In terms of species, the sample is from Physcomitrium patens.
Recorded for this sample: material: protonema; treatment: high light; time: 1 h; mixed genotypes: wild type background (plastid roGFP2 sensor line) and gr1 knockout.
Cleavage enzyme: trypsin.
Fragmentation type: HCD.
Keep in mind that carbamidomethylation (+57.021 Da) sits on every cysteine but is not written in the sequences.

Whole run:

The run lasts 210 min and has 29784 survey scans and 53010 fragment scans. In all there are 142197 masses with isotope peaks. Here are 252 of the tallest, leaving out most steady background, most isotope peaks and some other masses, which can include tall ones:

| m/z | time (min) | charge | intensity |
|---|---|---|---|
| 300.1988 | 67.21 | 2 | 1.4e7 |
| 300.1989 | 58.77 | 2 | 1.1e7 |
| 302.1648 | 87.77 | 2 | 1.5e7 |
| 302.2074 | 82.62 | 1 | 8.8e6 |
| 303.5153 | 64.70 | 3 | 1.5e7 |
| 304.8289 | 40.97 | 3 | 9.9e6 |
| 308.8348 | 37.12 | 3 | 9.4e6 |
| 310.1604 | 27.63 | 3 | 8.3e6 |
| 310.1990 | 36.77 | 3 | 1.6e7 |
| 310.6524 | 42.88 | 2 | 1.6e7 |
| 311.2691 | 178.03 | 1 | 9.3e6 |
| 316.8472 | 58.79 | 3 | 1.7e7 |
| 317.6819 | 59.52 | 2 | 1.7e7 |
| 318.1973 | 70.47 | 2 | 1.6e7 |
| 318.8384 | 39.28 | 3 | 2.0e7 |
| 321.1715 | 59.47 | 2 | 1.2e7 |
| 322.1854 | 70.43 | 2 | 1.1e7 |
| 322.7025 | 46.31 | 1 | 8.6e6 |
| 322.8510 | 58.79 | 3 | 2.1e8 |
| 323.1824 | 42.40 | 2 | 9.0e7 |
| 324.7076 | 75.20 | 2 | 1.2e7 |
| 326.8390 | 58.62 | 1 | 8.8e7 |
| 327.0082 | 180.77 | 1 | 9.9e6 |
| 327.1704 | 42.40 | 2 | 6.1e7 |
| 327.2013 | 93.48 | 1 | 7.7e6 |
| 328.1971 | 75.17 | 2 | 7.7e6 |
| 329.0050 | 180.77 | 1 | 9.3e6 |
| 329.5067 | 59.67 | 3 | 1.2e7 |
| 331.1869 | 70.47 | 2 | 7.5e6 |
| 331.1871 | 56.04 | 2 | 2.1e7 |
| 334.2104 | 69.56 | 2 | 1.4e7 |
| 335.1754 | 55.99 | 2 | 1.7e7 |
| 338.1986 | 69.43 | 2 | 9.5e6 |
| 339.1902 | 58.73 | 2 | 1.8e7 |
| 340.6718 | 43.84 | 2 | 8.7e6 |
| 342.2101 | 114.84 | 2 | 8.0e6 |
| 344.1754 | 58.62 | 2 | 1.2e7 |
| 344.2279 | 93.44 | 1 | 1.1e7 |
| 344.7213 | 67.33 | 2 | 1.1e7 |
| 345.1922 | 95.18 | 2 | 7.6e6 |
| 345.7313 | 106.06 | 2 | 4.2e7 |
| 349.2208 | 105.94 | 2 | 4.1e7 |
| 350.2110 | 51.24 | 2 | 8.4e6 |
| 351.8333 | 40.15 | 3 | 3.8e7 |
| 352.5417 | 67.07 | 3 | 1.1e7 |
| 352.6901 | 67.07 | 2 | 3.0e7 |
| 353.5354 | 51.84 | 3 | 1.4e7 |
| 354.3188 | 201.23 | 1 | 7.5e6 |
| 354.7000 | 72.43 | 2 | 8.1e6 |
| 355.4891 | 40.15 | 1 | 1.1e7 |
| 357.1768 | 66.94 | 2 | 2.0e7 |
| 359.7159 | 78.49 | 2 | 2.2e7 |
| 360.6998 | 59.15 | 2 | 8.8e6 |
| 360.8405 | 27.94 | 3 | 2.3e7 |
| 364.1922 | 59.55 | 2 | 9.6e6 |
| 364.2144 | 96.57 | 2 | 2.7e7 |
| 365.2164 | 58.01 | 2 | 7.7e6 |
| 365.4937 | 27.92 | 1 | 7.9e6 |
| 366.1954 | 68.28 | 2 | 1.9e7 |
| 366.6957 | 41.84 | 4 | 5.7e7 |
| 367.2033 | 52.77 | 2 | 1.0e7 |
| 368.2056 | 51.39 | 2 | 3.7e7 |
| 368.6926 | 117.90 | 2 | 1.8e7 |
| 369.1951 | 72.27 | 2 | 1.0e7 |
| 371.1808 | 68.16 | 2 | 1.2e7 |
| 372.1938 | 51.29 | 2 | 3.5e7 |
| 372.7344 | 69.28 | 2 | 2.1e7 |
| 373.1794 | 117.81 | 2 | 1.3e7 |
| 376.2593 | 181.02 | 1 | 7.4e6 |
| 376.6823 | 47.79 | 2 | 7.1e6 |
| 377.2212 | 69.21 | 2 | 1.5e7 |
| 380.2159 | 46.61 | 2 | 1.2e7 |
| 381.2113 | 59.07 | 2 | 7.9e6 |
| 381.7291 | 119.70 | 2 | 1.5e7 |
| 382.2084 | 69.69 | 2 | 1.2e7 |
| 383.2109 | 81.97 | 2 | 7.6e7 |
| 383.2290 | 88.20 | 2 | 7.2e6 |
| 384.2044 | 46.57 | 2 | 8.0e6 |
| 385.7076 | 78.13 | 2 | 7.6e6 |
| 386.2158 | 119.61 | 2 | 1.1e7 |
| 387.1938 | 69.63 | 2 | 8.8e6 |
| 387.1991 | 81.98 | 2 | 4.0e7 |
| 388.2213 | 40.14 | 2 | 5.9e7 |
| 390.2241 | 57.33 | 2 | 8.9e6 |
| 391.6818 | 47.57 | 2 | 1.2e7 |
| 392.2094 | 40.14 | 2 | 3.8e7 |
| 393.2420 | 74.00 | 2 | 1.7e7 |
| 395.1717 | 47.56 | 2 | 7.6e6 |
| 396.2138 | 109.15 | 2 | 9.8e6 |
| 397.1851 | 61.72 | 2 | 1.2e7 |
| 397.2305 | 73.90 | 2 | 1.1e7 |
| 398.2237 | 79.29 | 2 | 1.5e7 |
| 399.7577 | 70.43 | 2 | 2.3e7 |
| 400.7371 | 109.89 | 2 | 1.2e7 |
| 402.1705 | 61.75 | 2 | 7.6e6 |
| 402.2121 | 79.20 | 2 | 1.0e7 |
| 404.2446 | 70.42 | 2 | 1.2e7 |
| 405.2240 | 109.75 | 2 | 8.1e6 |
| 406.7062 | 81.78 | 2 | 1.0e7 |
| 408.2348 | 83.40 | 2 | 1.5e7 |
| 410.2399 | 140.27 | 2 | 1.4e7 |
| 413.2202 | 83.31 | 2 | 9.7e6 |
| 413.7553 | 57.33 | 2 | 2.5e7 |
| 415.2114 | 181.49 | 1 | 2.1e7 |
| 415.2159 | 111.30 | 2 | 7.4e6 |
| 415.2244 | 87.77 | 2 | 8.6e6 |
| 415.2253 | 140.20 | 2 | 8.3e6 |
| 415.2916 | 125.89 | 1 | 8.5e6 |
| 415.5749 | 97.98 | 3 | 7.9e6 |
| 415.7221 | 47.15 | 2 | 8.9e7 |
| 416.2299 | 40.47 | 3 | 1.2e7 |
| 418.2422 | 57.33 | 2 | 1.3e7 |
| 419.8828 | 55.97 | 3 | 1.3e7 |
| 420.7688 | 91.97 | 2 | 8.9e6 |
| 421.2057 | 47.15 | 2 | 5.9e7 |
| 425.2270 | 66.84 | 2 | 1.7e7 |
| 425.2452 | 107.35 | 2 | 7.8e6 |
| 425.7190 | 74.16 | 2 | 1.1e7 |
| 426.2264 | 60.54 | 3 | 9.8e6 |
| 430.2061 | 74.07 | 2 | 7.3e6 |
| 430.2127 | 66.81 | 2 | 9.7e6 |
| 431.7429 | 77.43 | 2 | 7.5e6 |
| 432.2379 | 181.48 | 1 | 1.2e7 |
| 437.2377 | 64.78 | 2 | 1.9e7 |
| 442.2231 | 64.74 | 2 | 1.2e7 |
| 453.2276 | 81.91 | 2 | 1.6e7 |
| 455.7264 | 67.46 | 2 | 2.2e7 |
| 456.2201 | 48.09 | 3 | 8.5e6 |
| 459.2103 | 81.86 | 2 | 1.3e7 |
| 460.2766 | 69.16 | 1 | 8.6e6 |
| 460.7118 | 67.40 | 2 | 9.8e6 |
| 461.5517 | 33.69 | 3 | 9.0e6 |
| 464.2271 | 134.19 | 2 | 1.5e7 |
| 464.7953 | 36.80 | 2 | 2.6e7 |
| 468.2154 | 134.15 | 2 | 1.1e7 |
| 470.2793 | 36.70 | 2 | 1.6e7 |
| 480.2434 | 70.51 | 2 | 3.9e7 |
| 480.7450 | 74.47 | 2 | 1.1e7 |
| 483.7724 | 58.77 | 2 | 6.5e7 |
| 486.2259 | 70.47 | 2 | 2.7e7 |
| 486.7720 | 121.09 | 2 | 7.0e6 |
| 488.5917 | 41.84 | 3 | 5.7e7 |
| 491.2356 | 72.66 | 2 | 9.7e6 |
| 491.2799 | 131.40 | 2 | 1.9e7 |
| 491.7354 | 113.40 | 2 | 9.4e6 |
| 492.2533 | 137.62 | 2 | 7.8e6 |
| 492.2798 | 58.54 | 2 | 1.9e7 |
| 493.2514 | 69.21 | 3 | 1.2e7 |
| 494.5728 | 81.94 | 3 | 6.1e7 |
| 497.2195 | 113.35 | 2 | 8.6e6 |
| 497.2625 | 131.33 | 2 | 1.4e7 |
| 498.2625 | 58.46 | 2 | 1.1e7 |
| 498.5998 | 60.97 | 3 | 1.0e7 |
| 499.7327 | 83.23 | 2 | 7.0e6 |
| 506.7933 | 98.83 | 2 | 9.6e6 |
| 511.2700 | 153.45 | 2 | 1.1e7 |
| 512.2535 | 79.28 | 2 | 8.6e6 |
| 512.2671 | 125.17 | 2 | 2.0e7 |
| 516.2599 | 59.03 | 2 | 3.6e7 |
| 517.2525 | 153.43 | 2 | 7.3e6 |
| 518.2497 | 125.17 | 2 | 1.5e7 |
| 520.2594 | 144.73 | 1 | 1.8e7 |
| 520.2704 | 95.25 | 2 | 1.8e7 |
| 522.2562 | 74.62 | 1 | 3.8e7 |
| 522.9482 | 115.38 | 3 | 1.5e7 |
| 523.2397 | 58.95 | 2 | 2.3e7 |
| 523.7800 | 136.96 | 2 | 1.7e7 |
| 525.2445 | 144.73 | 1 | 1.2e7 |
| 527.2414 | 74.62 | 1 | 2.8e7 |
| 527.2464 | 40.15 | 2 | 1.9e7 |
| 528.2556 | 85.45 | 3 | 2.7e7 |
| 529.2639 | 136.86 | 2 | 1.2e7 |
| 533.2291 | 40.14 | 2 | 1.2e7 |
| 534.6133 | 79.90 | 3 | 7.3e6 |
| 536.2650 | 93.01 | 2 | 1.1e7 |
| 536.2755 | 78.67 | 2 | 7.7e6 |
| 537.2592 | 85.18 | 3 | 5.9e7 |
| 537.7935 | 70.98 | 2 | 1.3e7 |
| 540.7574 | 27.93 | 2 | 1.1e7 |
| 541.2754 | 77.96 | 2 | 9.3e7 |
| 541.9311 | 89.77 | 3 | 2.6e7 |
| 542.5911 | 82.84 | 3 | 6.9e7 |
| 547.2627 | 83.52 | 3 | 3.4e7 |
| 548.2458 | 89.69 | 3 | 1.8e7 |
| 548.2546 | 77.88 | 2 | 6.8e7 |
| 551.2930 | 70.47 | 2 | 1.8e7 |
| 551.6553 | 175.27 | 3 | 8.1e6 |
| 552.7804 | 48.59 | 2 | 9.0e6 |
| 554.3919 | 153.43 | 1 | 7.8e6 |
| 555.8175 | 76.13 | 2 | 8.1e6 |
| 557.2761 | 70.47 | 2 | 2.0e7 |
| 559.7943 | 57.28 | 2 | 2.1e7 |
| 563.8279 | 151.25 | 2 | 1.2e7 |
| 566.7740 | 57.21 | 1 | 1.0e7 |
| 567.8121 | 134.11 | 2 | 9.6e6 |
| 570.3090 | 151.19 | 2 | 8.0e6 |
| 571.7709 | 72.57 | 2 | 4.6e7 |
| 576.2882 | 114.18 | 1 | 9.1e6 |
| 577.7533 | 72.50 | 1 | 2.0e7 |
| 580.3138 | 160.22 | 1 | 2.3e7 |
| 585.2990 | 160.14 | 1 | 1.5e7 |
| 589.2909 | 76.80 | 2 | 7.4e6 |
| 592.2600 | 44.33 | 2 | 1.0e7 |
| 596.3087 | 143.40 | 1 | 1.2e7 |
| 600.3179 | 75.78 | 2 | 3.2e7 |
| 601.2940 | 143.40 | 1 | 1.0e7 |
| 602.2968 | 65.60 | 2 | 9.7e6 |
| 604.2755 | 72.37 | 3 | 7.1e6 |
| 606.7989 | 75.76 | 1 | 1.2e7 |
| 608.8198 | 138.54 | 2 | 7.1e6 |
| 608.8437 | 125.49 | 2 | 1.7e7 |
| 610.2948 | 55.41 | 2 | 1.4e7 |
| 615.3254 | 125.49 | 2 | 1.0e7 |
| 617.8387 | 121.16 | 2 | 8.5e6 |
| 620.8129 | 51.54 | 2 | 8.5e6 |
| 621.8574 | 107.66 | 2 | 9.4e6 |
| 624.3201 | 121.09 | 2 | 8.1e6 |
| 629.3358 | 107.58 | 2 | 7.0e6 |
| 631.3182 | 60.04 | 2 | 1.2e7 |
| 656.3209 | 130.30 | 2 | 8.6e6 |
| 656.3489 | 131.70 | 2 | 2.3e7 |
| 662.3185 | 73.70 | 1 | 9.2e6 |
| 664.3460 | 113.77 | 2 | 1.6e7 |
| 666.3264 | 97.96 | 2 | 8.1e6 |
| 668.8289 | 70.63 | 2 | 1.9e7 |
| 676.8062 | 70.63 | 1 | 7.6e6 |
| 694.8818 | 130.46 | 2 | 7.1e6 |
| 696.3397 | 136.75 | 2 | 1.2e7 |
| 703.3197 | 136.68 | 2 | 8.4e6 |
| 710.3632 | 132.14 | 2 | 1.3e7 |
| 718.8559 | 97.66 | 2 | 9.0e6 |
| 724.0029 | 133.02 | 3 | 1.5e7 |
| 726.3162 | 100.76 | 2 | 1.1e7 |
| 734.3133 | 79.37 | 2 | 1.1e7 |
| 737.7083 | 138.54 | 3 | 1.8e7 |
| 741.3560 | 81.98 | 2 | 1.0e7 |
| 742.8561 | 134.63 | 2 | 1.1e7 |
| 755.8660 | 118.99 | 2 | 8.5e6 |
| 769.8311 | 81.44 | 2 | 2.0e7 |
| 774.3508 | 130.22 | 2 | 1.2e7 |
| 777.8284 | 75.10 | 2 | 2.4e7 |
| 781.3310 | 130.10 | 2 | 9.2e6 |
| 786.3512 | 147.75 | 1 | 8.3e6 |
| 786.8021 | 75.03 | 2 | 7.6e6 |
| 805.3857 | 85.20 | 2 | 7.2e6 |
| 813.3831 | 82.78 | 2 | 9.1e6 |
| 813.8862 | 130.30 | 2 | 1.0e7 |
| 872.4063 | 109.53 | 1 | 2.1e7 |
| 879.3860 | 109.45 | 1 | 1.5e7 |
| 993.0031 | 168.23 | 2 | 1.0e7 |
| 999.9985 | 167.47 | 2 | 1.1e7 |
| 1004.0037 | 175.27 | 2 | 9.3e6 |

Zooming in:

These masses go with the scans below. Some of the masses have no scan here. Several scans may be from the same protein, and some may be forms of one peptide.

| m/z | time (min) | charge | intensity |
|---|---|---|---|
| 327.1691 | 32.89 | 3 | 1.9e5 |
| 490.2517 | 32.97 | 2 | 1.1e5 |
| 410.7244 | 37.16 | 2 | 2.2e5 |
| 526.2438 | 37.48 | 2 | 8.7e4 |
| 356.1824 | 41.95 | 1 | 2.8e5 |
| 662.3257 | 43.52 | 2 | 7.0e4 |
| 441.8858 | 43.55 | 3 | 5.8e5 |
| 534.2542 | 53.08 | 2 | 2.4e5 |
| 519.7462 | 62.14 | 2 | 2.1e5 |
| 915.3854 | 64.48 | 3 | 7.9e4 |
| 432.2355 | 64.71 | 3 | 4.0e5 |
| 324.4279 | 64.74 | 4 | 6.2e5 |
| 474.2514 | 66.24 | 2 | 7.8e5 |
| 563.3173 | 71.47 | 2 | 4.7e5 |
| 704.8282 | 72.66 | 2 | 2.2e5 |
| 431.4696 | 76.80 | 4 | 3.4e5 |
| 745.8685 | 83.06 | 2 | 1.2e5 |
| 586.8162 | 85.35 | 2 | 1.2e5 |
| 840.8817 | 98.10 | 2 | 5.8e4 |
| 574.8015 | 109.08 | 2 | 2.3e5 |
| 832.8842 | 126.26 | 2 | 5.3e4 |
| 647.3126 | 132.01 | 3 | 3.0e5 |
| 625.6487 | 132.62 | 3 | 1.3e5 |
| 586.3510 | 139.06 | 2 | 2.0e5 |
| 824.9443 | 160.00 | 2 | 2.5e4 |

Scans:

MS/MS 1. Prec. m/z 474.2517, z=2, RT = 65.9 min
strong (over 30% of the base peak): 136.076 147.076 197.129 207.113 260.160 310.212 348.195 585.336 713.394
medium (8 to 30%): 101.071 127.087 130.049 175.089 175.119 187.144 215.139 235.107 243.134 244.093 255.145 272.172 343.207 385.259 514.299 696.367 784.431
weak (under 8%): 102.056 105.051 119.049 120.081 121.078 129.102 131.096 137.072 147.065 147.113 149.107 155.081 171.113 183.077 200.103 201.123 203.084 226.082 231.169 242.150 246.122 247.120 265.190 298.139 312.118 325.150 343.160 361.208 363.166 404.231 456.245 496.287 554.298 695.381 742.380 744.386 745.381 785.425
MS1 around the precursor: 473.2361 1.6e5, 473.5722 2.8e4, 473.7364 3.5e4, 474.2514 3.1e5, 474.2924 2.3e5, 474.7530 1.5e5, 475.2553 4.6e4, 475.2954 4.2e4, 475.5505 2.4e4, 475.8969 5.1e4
Possible peptides: {"YAQAELPR": 0.99}
From: Glutamate decarboxylase (LOC112291391, A0A2K1JIQ4)
Peaks accounted for:
- 101.071: Q immonium
- 102.056: E immonium
- 136.076: Y immonium
- 175.119: y1
- 200.103: int(AQ)
- 207.113: a2
- 215.139: int(EL-CO)
- 235.107: b2
- 243.134: int(EL)
- 255.145: y2-NH3
- 272.172: y2
- 348.195: y6-H2O^2
- 363.166: b3
- 385.259: y3
- 496.287: y4-H2O
- 514.299: y4
- 585.336: y5
- 695.381: y6-H2O
- 696.367: y6-NH3
- 713.394: y6
- 784.431: y7

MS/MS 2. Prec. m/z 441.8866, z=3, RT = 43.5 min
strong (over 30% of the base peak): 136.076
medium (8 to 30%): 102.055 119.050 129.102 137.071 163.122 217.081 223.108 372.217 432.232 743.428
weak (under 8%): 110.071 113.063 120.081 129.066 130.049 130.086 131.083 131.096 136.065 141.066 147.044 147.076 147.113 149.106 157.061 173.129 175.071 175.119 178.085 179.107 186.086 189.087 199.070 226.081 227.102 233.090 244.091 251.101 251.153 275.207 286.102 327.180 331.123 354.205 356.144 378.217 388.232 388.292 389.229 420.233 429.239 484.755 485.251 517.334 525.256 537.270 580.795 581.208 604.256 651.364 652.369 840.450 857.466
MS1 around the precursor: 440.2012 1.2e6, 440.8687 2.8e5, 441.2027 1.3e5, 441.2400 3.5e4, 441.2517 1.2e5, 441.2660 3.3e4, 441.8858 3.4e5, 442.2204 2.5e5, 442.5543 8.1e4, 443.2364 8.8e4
Possible peptides: {"YSSENPEELKK": 0.99}
From: Chalcone isomerase domain-containing protein (LOC112288727, A0A2K1JWA4)
Peaks accounted for:
- 102.055: E immonium
- 129.102: y1-H2O
- 130.086: y1-NH3
- 136.076: Y immonium
- 147.076: int(SS-CO)
- 147.113: y1
- 157.061: int(SS-H2O)
- 175.071: int(SS)
- 189.087: int(SE-CO)
- 199.070: int(SE-H2O)
- 217.081: int(SE)
- 223.108: a2
- 226.081: int(EN-H2O)
- 227.102: int(PE)
- 233.090: b2-H2O
- 244.091: int(EN)
- 251.101: b2
- 275.207: y2
- 331.123: int(SEN)
- 356.144: int(PEE)
- 372.217: y6^2
- 388.292: y3
- 420.233: y7-H2O^2
- 429.239: y7^2
- 484.755: y8-H2O^2
- 485.251: y8-NH3^2
- 517.334: y4
- 537.270: y9^2
- 580.795: y10^2
- 743.428: y6
- 840.450: y7-NH3
- 857.466: y7

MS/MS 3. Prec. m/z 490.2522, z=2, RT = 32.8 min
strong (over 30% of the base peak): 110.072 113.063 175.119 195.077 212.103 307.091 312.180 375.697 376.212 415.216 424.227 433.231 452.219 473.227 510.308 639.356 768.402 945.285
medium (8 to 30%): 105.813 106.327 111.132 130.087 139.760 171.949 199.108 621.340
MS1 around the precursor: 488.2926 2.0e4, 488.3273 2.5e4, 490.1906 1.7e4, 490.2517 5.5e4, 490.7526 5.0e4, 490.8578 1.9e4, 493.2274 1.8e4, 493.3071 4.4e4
Possible peptides: {"NPEEVVHR": 0.99}
From: CCT-theta (LOC112292691, A9U1I5)
Peaks accounted for:
- 110.072: H immonium
- 175.119: y1
- 195.077: b2-NH3
- 212.103: b2
- 312.180: y2
- 375.697: y6-H2O^2
- 424.227: y7-H2O^2
- 433.231: y7^2
- 639.356: y5
- 768.402: y6

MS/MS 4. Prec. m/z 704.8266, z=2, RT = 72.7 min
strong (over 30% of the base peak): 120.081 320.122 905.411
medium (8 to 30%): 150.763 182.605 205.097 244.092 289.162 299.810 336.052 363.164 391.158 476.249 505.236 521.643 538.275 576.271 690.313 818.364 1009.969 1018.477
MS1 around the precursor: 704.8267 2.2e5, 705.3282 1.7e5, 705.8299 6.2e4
Possible peptides: {"FGDALSQNASENR": 0.99}
From: Eukaryotic translation initiation factor 3 subunit G (LOC112286239, A9SGZ9)
Peaks accounted for:
- 120.081: F immonium
- 205.097: b2
- 244.092: int(EN)
- 289.162: y2
- 320.122: b3
- 363.164: a4
- 391.158: b4
- 505.236: y4
- 576.271: y5
- 690.313: y6
- 818.364: y7
- 905.411: y8
- 1018.477: y9

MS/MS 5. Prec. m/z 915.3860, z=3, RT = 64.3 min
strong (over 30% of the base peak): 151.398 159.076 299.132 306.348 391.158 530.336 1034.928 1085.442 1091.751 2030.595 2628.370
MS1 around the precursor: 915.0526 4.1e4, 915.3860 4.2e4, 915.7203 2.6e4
Possible peptides: {"SAASAGETSDEAQVESDGEKEDSDNSK picked at isotope +1": 0.60, "another sequence or form": 0.40}
From: Membrane insertase YidC/Oxa/ALB C-terminal domain-containing protein (LOC112280136, A0A2K1KX22), if the peptide is right
Peaks accounted for:
- 159.076: b2
- 299.132: b4-H2O
- 1034.928: y19^2
- 1085.442: y20^2

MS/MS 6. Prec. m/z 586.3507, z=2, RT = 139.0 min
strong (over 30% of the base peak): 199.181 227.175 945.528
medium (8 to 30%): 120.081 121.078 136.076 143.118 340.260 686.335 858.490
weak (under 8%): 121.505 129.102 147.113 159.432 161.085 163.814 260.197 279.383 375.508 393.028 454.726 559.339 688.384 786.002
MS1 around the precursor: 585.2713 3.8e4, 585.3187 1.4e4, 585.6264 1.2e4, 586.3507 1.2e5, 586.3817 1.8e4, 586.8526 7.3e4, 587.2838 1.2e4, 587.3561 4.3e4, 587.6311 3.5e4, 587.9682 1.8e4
Possible peptides: {"LISGLEEAVLK": 0.99}
From: CCT-theta (LOC112292691, A9U1I5)
Peaks accounted for:
- 129.102: y1-H2O
- 147.113: y1
- 199.181: a2
- 227.175: b2
- 260.197: y2
- 559.339: y5
- 688.384: y6
- 858.490: y8
- 945.528: y9

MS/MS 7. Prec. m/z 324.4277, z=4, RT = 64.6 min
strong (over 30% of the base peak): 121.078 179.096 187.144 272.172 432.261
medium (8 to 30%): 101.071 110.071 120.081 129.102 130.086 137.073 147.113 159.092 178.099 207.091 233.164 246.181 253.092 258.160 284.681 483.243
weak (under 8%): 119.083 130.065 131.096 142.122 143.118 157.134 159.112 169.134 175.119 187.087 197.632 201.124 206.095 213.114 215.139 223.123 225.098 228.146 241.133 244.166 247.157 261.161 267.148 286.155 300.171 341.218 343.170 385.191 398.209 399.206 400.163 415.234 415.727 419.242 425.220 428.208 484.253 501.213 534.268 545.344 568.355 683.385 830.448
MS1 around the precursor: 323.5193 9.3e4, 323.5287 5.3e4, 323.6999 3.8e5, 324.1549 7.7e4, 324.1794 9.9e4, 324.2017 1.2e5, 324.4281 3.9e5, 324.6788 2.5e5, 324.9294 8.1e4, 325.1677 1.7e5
Possible peptides: {"VLDHFDARPPK": 0.99}
From: Glutamate decarboxylase (LOC112291391, A0A2K1JIQ4)
Peaks accounted for:
- 110.071: H immonium
- 120.081: F immonium
- 129.102: y1-H2O
- 130.086: y1-NH3
- 147.113: y1
- 244.166: y2
- 284.681: y5^2
- 341.218: y3
- 399.206: y10^3
- 415.727: y7^2
- 484.253: y8^2
- 568.355: y5
- 683.385: y6
- 830.448: y7

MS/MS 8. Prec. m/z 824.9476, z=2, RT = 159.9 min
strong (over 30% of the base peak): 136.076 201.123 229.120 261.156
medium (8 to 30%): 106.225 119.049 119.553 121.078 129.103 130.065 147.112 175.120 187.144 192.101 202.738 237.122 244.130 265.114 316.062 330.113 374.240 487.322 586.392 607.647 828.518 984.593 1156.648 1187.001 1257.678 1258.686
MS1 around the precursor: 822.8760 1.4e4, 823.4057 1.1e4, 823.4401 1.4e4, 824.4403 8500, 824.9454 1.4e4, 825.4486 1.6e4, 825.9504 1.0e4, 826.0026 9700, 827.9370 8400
Possible peptides: {"DIYTGDGVEIVIINK": 0.99}
From: Proteasome subunit beta (LOC112292984, A0A2K1J8Z5)
Peaks accounted for:
- 129.103: y1-H2O
- 136.076: Y immonium
- 147.112: y1
- 201.123: a2
- 229.120: b2
- 244.130: y2-NH3
- 261.156: y2
- 374.240: y3
- 487.322: y4
- 586.392: y5
- 828.518: y7
- 984.593: y9
- 1156.648: y11

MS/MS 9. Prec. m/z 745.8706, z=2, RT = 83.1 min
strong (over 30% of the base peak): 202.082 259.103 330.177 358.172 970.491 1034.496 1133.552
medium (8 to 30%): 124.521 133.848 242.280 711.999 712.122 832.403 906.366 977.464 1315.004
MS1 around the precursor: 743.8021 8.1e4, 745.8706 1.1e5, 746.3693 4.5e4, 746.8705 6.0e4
Possible peptides: {"NSGVVGGAM(+15.99)DAVGGGVK": 0.90}
From: Uncharacterized protein (LOC112285716, A0A2K1K6V5)
Peaks accounted for:
- 202.082: b2
- 259.103: b3
- 330.177: a4
- 358.172: b4
- 970.491: y12-CH4SO
- 977.464: y11
- 1034.496: y12
- 1133.552: y13

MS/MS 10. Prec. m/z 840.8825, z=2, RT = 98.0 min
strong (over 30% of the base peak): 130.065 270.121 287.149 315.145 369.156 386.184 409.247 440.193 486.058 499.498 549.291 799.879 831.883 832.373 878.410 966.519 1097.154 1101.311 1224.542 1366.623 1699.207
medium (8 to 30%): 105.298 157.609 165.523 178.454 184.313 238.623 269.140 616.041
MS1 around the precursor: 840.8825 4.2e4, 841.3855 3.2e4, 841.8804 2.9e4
Possible peptides: {"QWAAAM(+15.99)QDDVTDSVK": 0.90}
From: Peptidase S9 prolyl oligopeptidase catalytic domain-containing protein (LOC112273389, A0A2K1IUG0)
Peaks accounted for:
- 287.149: a2
- 315.145: b2
- 369.156: b3-NH3
- 386.184: b3
- 440.193: b4-NH3
- 549.291: y5
- 831.883: p-H2O^2
- 832.373: p-NH3^2
- 878.410: y8
- 1224.542: y11
- 1366.623: y13

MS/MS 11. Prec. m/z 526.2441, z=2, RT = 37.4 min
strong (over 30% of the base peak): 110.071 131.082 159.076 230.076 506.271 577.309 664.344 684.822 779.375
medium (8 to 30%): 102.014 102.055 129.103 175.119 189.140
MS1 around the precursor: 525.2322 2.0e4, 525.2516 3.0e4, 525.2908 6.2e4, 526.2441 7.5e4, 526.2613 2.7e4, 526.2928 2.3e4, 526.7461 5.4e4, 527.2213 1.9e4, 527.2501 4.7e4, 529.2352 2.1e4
Possible peptides: {"SANDSAPYAR": 0.99}
From: acetyl-CoA C-acyltransferase (LOC112287303, A9SD50)
Peaks accounted for:
- 131.082: a2
- 159.076: b2
- 175.119: y1
- 230.076: int(ND)
- 506.271: y4
- 577.309: y5
- 664.344: y6
- 779.375: y7

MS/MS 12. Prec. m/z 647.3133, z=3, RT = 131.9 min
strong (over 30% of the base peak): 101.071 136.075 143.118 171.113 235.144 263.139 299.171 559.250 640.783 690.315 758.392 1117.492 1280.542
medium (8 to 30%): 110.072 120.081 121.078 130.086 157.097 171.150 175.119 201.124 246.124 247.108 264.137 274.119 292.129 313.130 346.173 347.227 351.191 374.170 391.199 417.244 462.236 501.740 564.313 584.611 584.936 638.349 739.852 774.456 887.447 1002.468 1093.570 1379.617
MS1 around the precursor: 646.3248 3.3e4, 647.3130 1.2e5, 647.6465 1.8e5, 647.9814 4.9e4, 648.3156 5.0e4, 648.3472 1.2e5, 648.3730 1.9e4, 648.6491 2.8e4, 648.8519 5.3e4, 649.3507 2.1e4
Possible peptides: {"AVQYVVYDDEGHFLER": 0.99}
From: Peptidase S9 prolyl oligopeptidase catalytic domain-containing protein (LOC112273389, A0A2K1IUG0)
Peaks accounted for:
- 101.071: Q immonium
- 110.072: H immonium
- 120.081: F immonium
- 136.075: Y immonium
- 143.118: a2
- 171.113: b2
- 175.119: y1
- 235.144: int(YV-CO)
- 263.139: int(YV)
- 264.137: int(QY-CO)
- 292.129: int(QY)
- 299.171: b3
- 351.191: y5^2
- 391.199: int(VQY)
- 417.244: y3
- 462.236: b4
- 501.740: y8^2
- 559.250: y9^2
- 564.313: y4
- 640.783: y10^2
- 690.315: y11^2
- 739.852: y12^2
- 758.392: y6
- 887.447: y7
- 1002.468: y8
- 1117.492: y9
- 1280.542: y10
- 1379.617: y11

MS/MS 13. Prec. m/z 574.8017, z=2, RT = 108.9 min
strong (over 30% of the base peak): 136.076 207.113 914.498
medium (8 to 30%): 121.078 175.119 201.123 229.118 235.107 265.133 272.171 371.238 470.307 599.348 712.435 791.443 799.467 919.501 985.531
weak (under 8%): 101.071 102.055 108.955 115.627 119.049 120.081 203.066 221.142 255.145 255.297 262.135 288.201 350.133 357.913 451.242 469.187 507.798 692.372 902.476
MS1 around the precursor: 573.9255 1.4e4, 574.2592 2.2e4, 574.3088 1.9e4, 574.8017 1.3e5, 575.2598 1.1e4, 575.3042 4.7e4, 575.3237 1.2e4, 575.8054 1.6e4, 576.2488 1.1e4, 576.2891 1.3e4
Possible peptides: {"YADSLEVVPR": 0.99}
From: CCT-theta (LOC112292691, A9U1I5)
Peaks accounted for:
- 102.055: E immonium
- 136.076: Y immonium
- 175.119: y1
- 201.123: int(SL)
- 203.066: int(DS)
- 207.113: a2
- 229.118: int(EV)
- 235.107: b2
- 255.145: y2-NH3
- 272.171: y2
- 350.133: b3
- 371.238: y3
- 470.307: y4
- 599.348: y5
- 712.435: y6
- 799.467: y7
- 914.498: y8
- 985.531: y9

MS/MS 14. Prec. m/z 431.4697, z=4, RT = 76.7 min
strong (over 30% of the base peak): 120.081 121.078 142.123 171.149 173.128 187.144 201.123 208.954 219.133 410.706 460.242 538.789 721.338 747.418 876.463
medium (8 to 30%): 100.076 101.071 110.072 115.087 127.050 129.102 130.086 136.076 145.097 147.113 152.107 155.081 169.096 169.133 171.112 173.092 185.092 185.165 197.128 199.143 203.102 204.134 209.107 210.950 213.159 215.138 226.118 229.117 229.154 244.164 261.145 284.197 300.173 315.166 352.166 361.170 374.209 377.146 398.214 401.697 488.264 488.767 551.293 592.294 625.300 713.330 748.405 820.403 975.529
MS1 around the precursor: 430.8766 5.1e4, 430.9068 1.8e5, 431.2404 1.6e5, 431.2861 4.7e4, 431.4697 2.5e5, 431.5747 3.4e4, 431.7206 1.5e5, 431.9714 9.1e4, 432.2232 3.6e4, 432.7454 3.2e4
Possible peptides: {"ATAAFNDIVVEGHHGGK": 0.99}
From: Glutamate decarboxylase (LOC112291391, A0A2K1JIQ4)
Peaks accounted for:
- 110.072: H immonium
- 120.081: F immonium
- 129.102: y1-H2O
- 130.086: y1-NH3
- 145.097: a2
- 147.113: y1
- 155.081: b2-H2O
- 173.092: b2
- 204.134: y2
- 226.118: b3-H2O
- 315.166: b4
- 352.166: y7-H2O^2
- 361.170: y7^2
- 377.146: int(FND)
- 398.214: y4
- 401.697: y8-H2O^2
- 410.706: y8^2
- 460.242: y9^2
- 592.294: y6
- 721.338: y7
- 820.403: y8

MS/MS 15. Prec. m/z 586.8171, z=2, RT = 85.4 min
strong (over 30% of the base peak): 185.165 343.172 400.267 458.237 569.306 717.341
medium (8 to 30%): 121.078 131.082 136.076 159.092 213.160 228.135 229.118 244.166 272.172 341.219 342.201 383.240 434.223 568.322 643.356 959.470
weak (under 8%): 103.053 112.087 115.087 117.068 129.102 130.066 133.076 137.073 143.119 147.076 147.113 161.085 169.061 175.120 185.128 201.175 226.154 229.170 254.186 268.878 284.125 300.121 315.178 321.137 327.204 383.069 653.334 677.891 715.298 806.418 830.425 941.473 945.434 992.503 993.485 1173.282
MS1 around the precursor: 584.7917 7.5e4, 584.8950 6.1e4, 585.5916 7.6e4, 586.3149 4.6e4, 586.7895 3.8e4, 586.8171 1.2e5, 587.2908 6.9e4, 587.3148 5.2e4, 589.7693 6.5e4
Possible peptides: {"IVEIPADASEK picked at isotope +1": 0.99}
From: HECT-type E3 ubiquitin transferase (LOC112288903, A0A7I4F0P7)
Peaks accounted for:
- 129.102: y1-H2O
- 147.113: y1
- 185.165: a2
- 213.160: b2
- 284.125: int(PAD)
- 342.201: b3
- 434.223: y4
- 717.341: y7
- 830.425: y8
- 959.470: y9

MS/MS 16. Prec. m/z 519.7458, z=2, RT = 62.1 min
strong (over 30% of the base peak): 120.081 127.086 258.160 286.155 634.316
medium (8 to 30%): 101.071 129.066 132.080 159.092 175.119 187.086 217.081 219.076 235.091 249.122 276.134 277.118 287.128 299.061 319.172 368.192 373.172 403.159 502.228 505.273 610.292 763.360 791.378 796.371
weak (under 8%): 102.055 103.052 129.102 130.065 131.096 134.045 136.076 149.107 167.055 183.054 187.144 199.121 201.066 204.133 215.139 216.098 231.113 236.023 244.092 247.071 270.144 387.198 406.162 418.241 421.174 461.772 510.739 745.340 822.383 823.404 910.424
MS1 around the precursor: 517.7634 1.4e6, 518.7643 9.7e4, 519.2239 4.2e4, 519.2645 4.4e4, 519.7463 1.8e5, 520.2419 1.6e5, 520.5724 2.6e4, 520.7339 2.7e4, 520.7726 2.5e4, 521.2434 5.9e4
Possible peptides: {"GAFEESVGSR": 0.99}
From: Chalcone isomerase domain-containing protein (LOC112288727, A0A2K1JWA4)
Peaks accounted for:
- 101.071: a2
- 102.055: E immonium
- 120.081: F immonium
- 129.066: b2
- 175.119: y1
- 276.134: b3
- 319.172: y3
- 373.172: int(ESVG)
- 406.162: int(FEE)
- 418.241: y4
- 505.273: y5
- 510.739: p-H2O^2
- 634.316: y6
- 745.340: y7-H2O
- 763.360: y7
- 910.424: y8

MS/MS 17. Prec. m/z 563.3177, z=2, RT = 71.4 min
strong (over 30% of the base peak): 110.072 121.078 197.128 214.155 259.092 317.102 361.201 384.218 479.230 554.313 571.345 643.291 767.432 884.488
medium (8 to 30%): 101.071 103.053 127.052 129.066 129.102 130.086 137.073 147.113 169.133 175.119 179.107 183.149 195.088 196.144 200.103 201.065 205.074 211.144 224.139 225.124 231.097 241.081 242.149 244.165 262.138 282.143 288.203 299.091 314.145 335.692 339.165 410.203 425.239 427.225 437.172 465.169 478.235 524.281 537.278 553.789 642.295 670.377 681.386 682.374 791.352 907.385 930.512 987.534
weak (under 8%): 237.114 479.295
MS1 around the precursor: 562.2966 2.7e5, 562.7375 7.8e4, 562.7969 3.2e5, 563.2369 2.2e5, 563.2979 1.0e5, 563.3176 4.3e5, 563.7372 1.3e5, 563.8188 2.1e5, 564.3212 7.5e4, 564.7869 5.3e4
Possible peptides: {"QLGGAQPIVDK": 0.99}
From: Membrane insertase YidC/Oxa/ALB C-terminal domain-containing protein (LOC112280136, A0A2K1KX22)
Peaks accounted for:
- 101.071: a1
- 129.102: y1-H2O
- 130.086: y1-NH3
- 147.113: y1
- 214.155: a2
- 224.139: b2-H2O
- 225.124: b2-NH3
- 242.149: b2
- 262.138: y2
- 282.143: b3-NH3
- 314.145: int(GGAQ)
- 339.165: b4-NH3
- 361.201: y3
- 410.203: b5-NH3
- 425.239: int(PIVD)
- 427.225: b5
- 537.278: b6-H2O
- 554.313: p-H2O^2
- 571.345: y5
- 681.386: y6-H2O
- 682.374: y6-NH3
- 884.488: y9

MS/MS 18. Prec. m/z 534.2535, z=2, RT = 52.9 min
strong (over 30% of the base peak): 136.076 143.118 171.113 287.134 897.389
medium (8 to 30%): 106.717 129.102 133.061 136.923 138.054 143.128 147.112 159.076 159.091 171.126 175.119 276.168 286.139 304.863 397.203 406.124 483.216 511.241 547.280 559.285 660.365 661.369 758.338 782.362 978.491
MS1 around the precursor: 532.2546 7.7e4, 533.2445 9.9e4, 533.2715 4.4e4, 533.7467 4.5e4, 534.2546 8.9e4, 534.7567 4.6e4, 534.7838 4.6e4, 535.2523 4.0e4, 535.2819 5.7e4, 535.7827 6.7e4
Possible peptides: {"AVDDGVNSYK": 0.99}
From: CCT-theta (LOC112292691, A9U1I5)
Peaks accounted for:
- 129.102: y1-H2O
- 136.076: Y immonium
- 143.118: a2
- 147.112: y1
- 171.113: b2
- 286.139: b3
- 397.203: y3
- 511.241: y4
- 758.338: b8
- 782.362: y7
- 897.389: y8

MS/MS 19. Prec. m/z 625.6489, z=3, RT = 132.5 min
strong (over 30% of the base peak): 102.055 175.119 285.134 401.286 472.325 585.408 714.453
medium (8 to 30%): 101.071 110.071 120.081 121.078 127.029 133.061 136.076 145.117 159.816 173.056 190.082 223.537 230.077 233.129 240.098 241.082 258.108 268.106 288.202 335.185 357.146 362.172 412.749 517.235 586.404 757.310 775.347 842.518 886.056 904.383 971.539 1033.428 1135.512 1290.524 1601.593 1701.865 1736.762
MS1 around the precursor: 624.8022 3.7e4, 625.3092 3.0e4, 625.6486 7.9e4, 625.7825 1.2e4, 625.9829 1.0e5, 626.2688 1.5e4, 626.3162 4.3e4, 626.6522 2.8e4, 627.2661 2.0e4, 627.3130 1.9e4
Possible peptides: {"FHPYTEEEQEIAILR": 0.99}
From: Uncharacterized protein (LOC112285716, A0A2K1K6V5)
Peaks accounted for:
- 101.071: Q immonium
- 102.055: E immonium
- 110.071: H immonium
- 120.081: F immonium
- 136.076: Y immonium
- 175.119: y1
- 240.098: int(EQ-H2O)
- 258.108: int(EQ)
- 285.134: b2
- 288.202: y2
- 362.172: int(PYT)
- 401.286: y3
- 412.749: y7-H2O^2
- 472.325: y4
- 585.408: y5
- 714.453: y6
- 775.347: b6
- 842.518: y7
- 904.383: b7
- 971.539: y8
- 1033.428: b8
- 1290.524: b10

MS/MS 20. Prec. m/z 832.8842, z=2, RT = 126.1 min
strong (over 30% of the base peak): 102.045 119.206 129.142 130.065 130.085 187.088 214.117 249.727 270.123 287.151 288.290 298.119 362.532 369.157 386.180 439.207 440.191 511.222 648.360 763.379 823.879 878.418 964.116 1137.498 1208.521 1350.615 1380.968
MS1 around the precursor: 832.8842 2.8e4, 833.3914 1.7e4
Against scan 10, the neutral mass is about 16.00 Da lighter. Shared peaks include scan 10's b3 and y8. Moved by the same mass: that scan's y11 to 1208.521, y13 to 1350.615.
Possible peptides: {"QWAAAMQDDVTDSVK": 0.90}
From: Peptidase S9 prolyl oligopeptidase catalytic domain-containing protein (LOC112273389, A0A2K1IUG0)
Peaks accounted for:
- 130.085: y1-NH3
- 214.117: int(AAA)
- 287.151: a2
- 298.119: b2-NH3
- 369.157: b3-NH3
- 386.180: b3
- 439.207: b4-H2O
- 440.191: b4-NH3
- 511.222: b5-NH3
- 648.360: y6
- 763.379: y7
- 823.879: p-H2O^2
- 878.418: y8
- 1137.498: y10
- 1208.521: y11
- 1350.615: y13

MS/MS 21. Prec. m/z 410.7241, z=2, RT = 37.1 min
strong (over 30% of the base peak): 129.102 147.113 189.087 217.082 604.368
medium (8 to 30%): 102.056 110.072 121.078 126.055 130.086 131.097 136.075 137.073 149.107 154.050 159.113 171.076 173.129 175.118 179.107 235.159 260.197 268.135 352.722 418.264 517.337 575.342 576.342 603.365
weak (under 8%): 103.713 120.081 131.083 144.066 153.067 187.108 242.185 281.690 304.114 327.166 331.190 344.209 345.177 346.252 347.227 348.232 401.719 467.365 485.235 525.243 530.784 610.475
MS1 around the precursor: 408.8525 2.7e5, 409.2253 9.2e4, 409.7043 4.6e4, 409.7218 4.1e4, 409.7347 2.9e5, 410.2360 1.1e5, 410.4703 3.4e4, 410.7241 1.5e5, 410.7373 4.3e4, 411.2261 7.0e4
Possible peptides: {"SESVGTIK": 0.98}
From: CCT-theta (LOC112292691, A9U1I5)
Peaks accounted for:
- 102.056: E immonium
- 129.102: y1-H2O
- 130.086: y1-NH3
- 147.113: y1
- 159.113: int(SV-CO)
- 187.108: int(SV)
- 189.087: a2
- 217.082: b2
- 242.185: y2-H2O
- 260.197: y2
- 304.114: b3
- 345.177: int(SVGT)
- 401.719: p-H2O^2
- 418.264: y4
- 517.337: y5
- 604.368: y6

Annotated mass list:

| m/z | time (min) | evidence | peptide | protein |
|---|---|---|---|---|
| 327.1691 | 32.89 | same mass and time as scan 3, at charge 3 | NPEEVVHR | CCT-theta (A9U1I5) |
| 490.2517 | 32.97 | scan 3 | NPEEVVHR | CCT-theta (A9U1I5) |
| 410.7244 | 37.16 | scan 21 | SESVGTIK | CCT-theta (A9U1I5) |
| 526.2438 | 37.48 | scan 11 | SANDSAPYAR | acetyl-CoA C-acyltransferase (A9SD50) |
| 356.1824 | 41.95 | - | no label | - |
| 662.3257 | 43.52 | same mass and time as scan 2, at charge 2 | YSSENPEELKK | Chalcone isomerase domain-containing protein (A0A2K1JWA4) |
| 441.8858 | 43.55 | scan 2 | YSSENPEELKK | Chalcone isomerase domain-containing protein (A0A2K1JWA4) |
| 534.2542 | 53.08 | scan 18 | AVDDGVNSYK | CCT-theta (A9U1I5) |
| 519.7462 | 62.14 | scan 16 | GAFEESVGSR | Chalcone isomerase domain-containing protein (A0A2K1JWA4) |
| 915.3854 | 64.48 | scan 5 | SAASAGETSDEAQVESDGEKEDSDNSK picked at isotope +1 (uncertain) | Membrane insertase YidC/Oxa/ALB C-terminal domain-containing protein (A0A2K1KX22), if the peptide is right |
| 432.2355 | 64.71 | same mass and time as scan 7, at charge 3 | VLDHFDARPPK | Glutamate decarboxylase (A0A2K1JIQ4) |
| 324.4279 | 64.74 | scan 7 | VLDHFDARPPK | Glutamate decarboxylase (A0A2K1JIQ4) |
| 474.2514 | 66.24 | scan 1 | YAQAELPR | Glutamate decarboxylase (A0A2K1JIQ4) |
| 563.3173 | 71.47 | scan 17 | QLGGAQPIVDK | Membrane insertase YidC/Oxa/ALB C-terminal domain-containing protein (A0A2K1KX22) |
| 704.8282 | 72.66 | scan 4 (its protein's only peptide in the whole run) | FGDALSQNASENR | Eukaryotic translation initiation factor 3 subunit G (A9SGZ9) (rests on one peptide) |
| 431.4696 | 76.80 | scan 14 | ATAAFNDIVVEGHHGGK | Glutamate decarboxylase (A0A2K1JIQ4) |
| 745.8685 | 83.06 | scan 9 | NSGVVGGAM(+15.99)DAVGGGVK | Uncharacterized protein (A0A2K1K6V5) |
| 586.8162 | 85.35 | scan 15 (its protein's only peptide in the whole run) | IVEIPADASEK picked at isotope +1 | HECT-type E3 ubiquitin transferase (A0A7I4F0P7) (rests on one peptide) |
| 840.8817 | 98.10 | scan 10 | QWAAAM(+15.99)QDDVTDSVK | Peptidase S9 prolyl oligopeptidase catalytic domain-containing protein (A0A2K1IUG0) |
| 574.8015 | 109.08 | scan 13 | YADSLEVVPR | CCT-theta (A9U1I5) |
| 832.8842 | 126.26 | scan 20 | QWAAAMQDDVTDSVK | Peptidase S9 prolyl oligopeptidase catalytic domain-containing protein (A0A2K1IUG0) |
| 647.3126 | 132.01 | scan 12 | AVQYVVYDDEGHFLER | Peptidase S9 prolyl oligopeptidase catalytic domain-containing protein (A0A2K1IUG0) |
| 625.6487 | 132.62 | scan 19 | FHPYTEEEQEIAILR | Uncharacterized protein (A0A2K1K6V5) |
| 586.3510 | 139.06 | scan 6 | LISGLEEAVLK | CCT-theta (A9U1I5) |
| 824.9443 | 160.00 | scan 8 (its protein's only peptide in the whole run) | DIYTGDGVEIVIINK | Proteasome subunit beta (A0A2K1J8Z5) (rests on one peptide) |

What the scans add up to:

- Scans 1, 7 and 14: 3 peptides of Glutamate decarboxylase (LOC112291391, A0A2K1JIQ4). These scans cover residues 26-33, 444-454 and 483-499 of its 548 residues.
- Scans 2 and 16: 2 peptides of Chalcone isomerase domain-containing protein (LOC112288727, A0A2K1JWA4). These scans cover residues 147-157 and 190-199 of its 289 residues.
- Scans 3, 6, 13, 18 and 21: 5 peptides of CCT-theta (LOC112292691, A9U1I5). These scans cover residues 22-32, 160-167, 230-237, 396-405 and 446-455 of its 548 residues.
- Scans 9 and 19: 2 peptides of Uncharacterized protein (LOC112285716, A0A2K1K6V5). These scans cover residues 388-402 and 415-431 of its 511 residues.
- Scans 10, 12 and 20: 2 peptides of Peptidase S9 prolyl oligopeptidase catalytic domain-containing protein (LOC112273389, A0A2K1IUG0). These scans cover residues 462-476 and 601-616 of its 659 residues.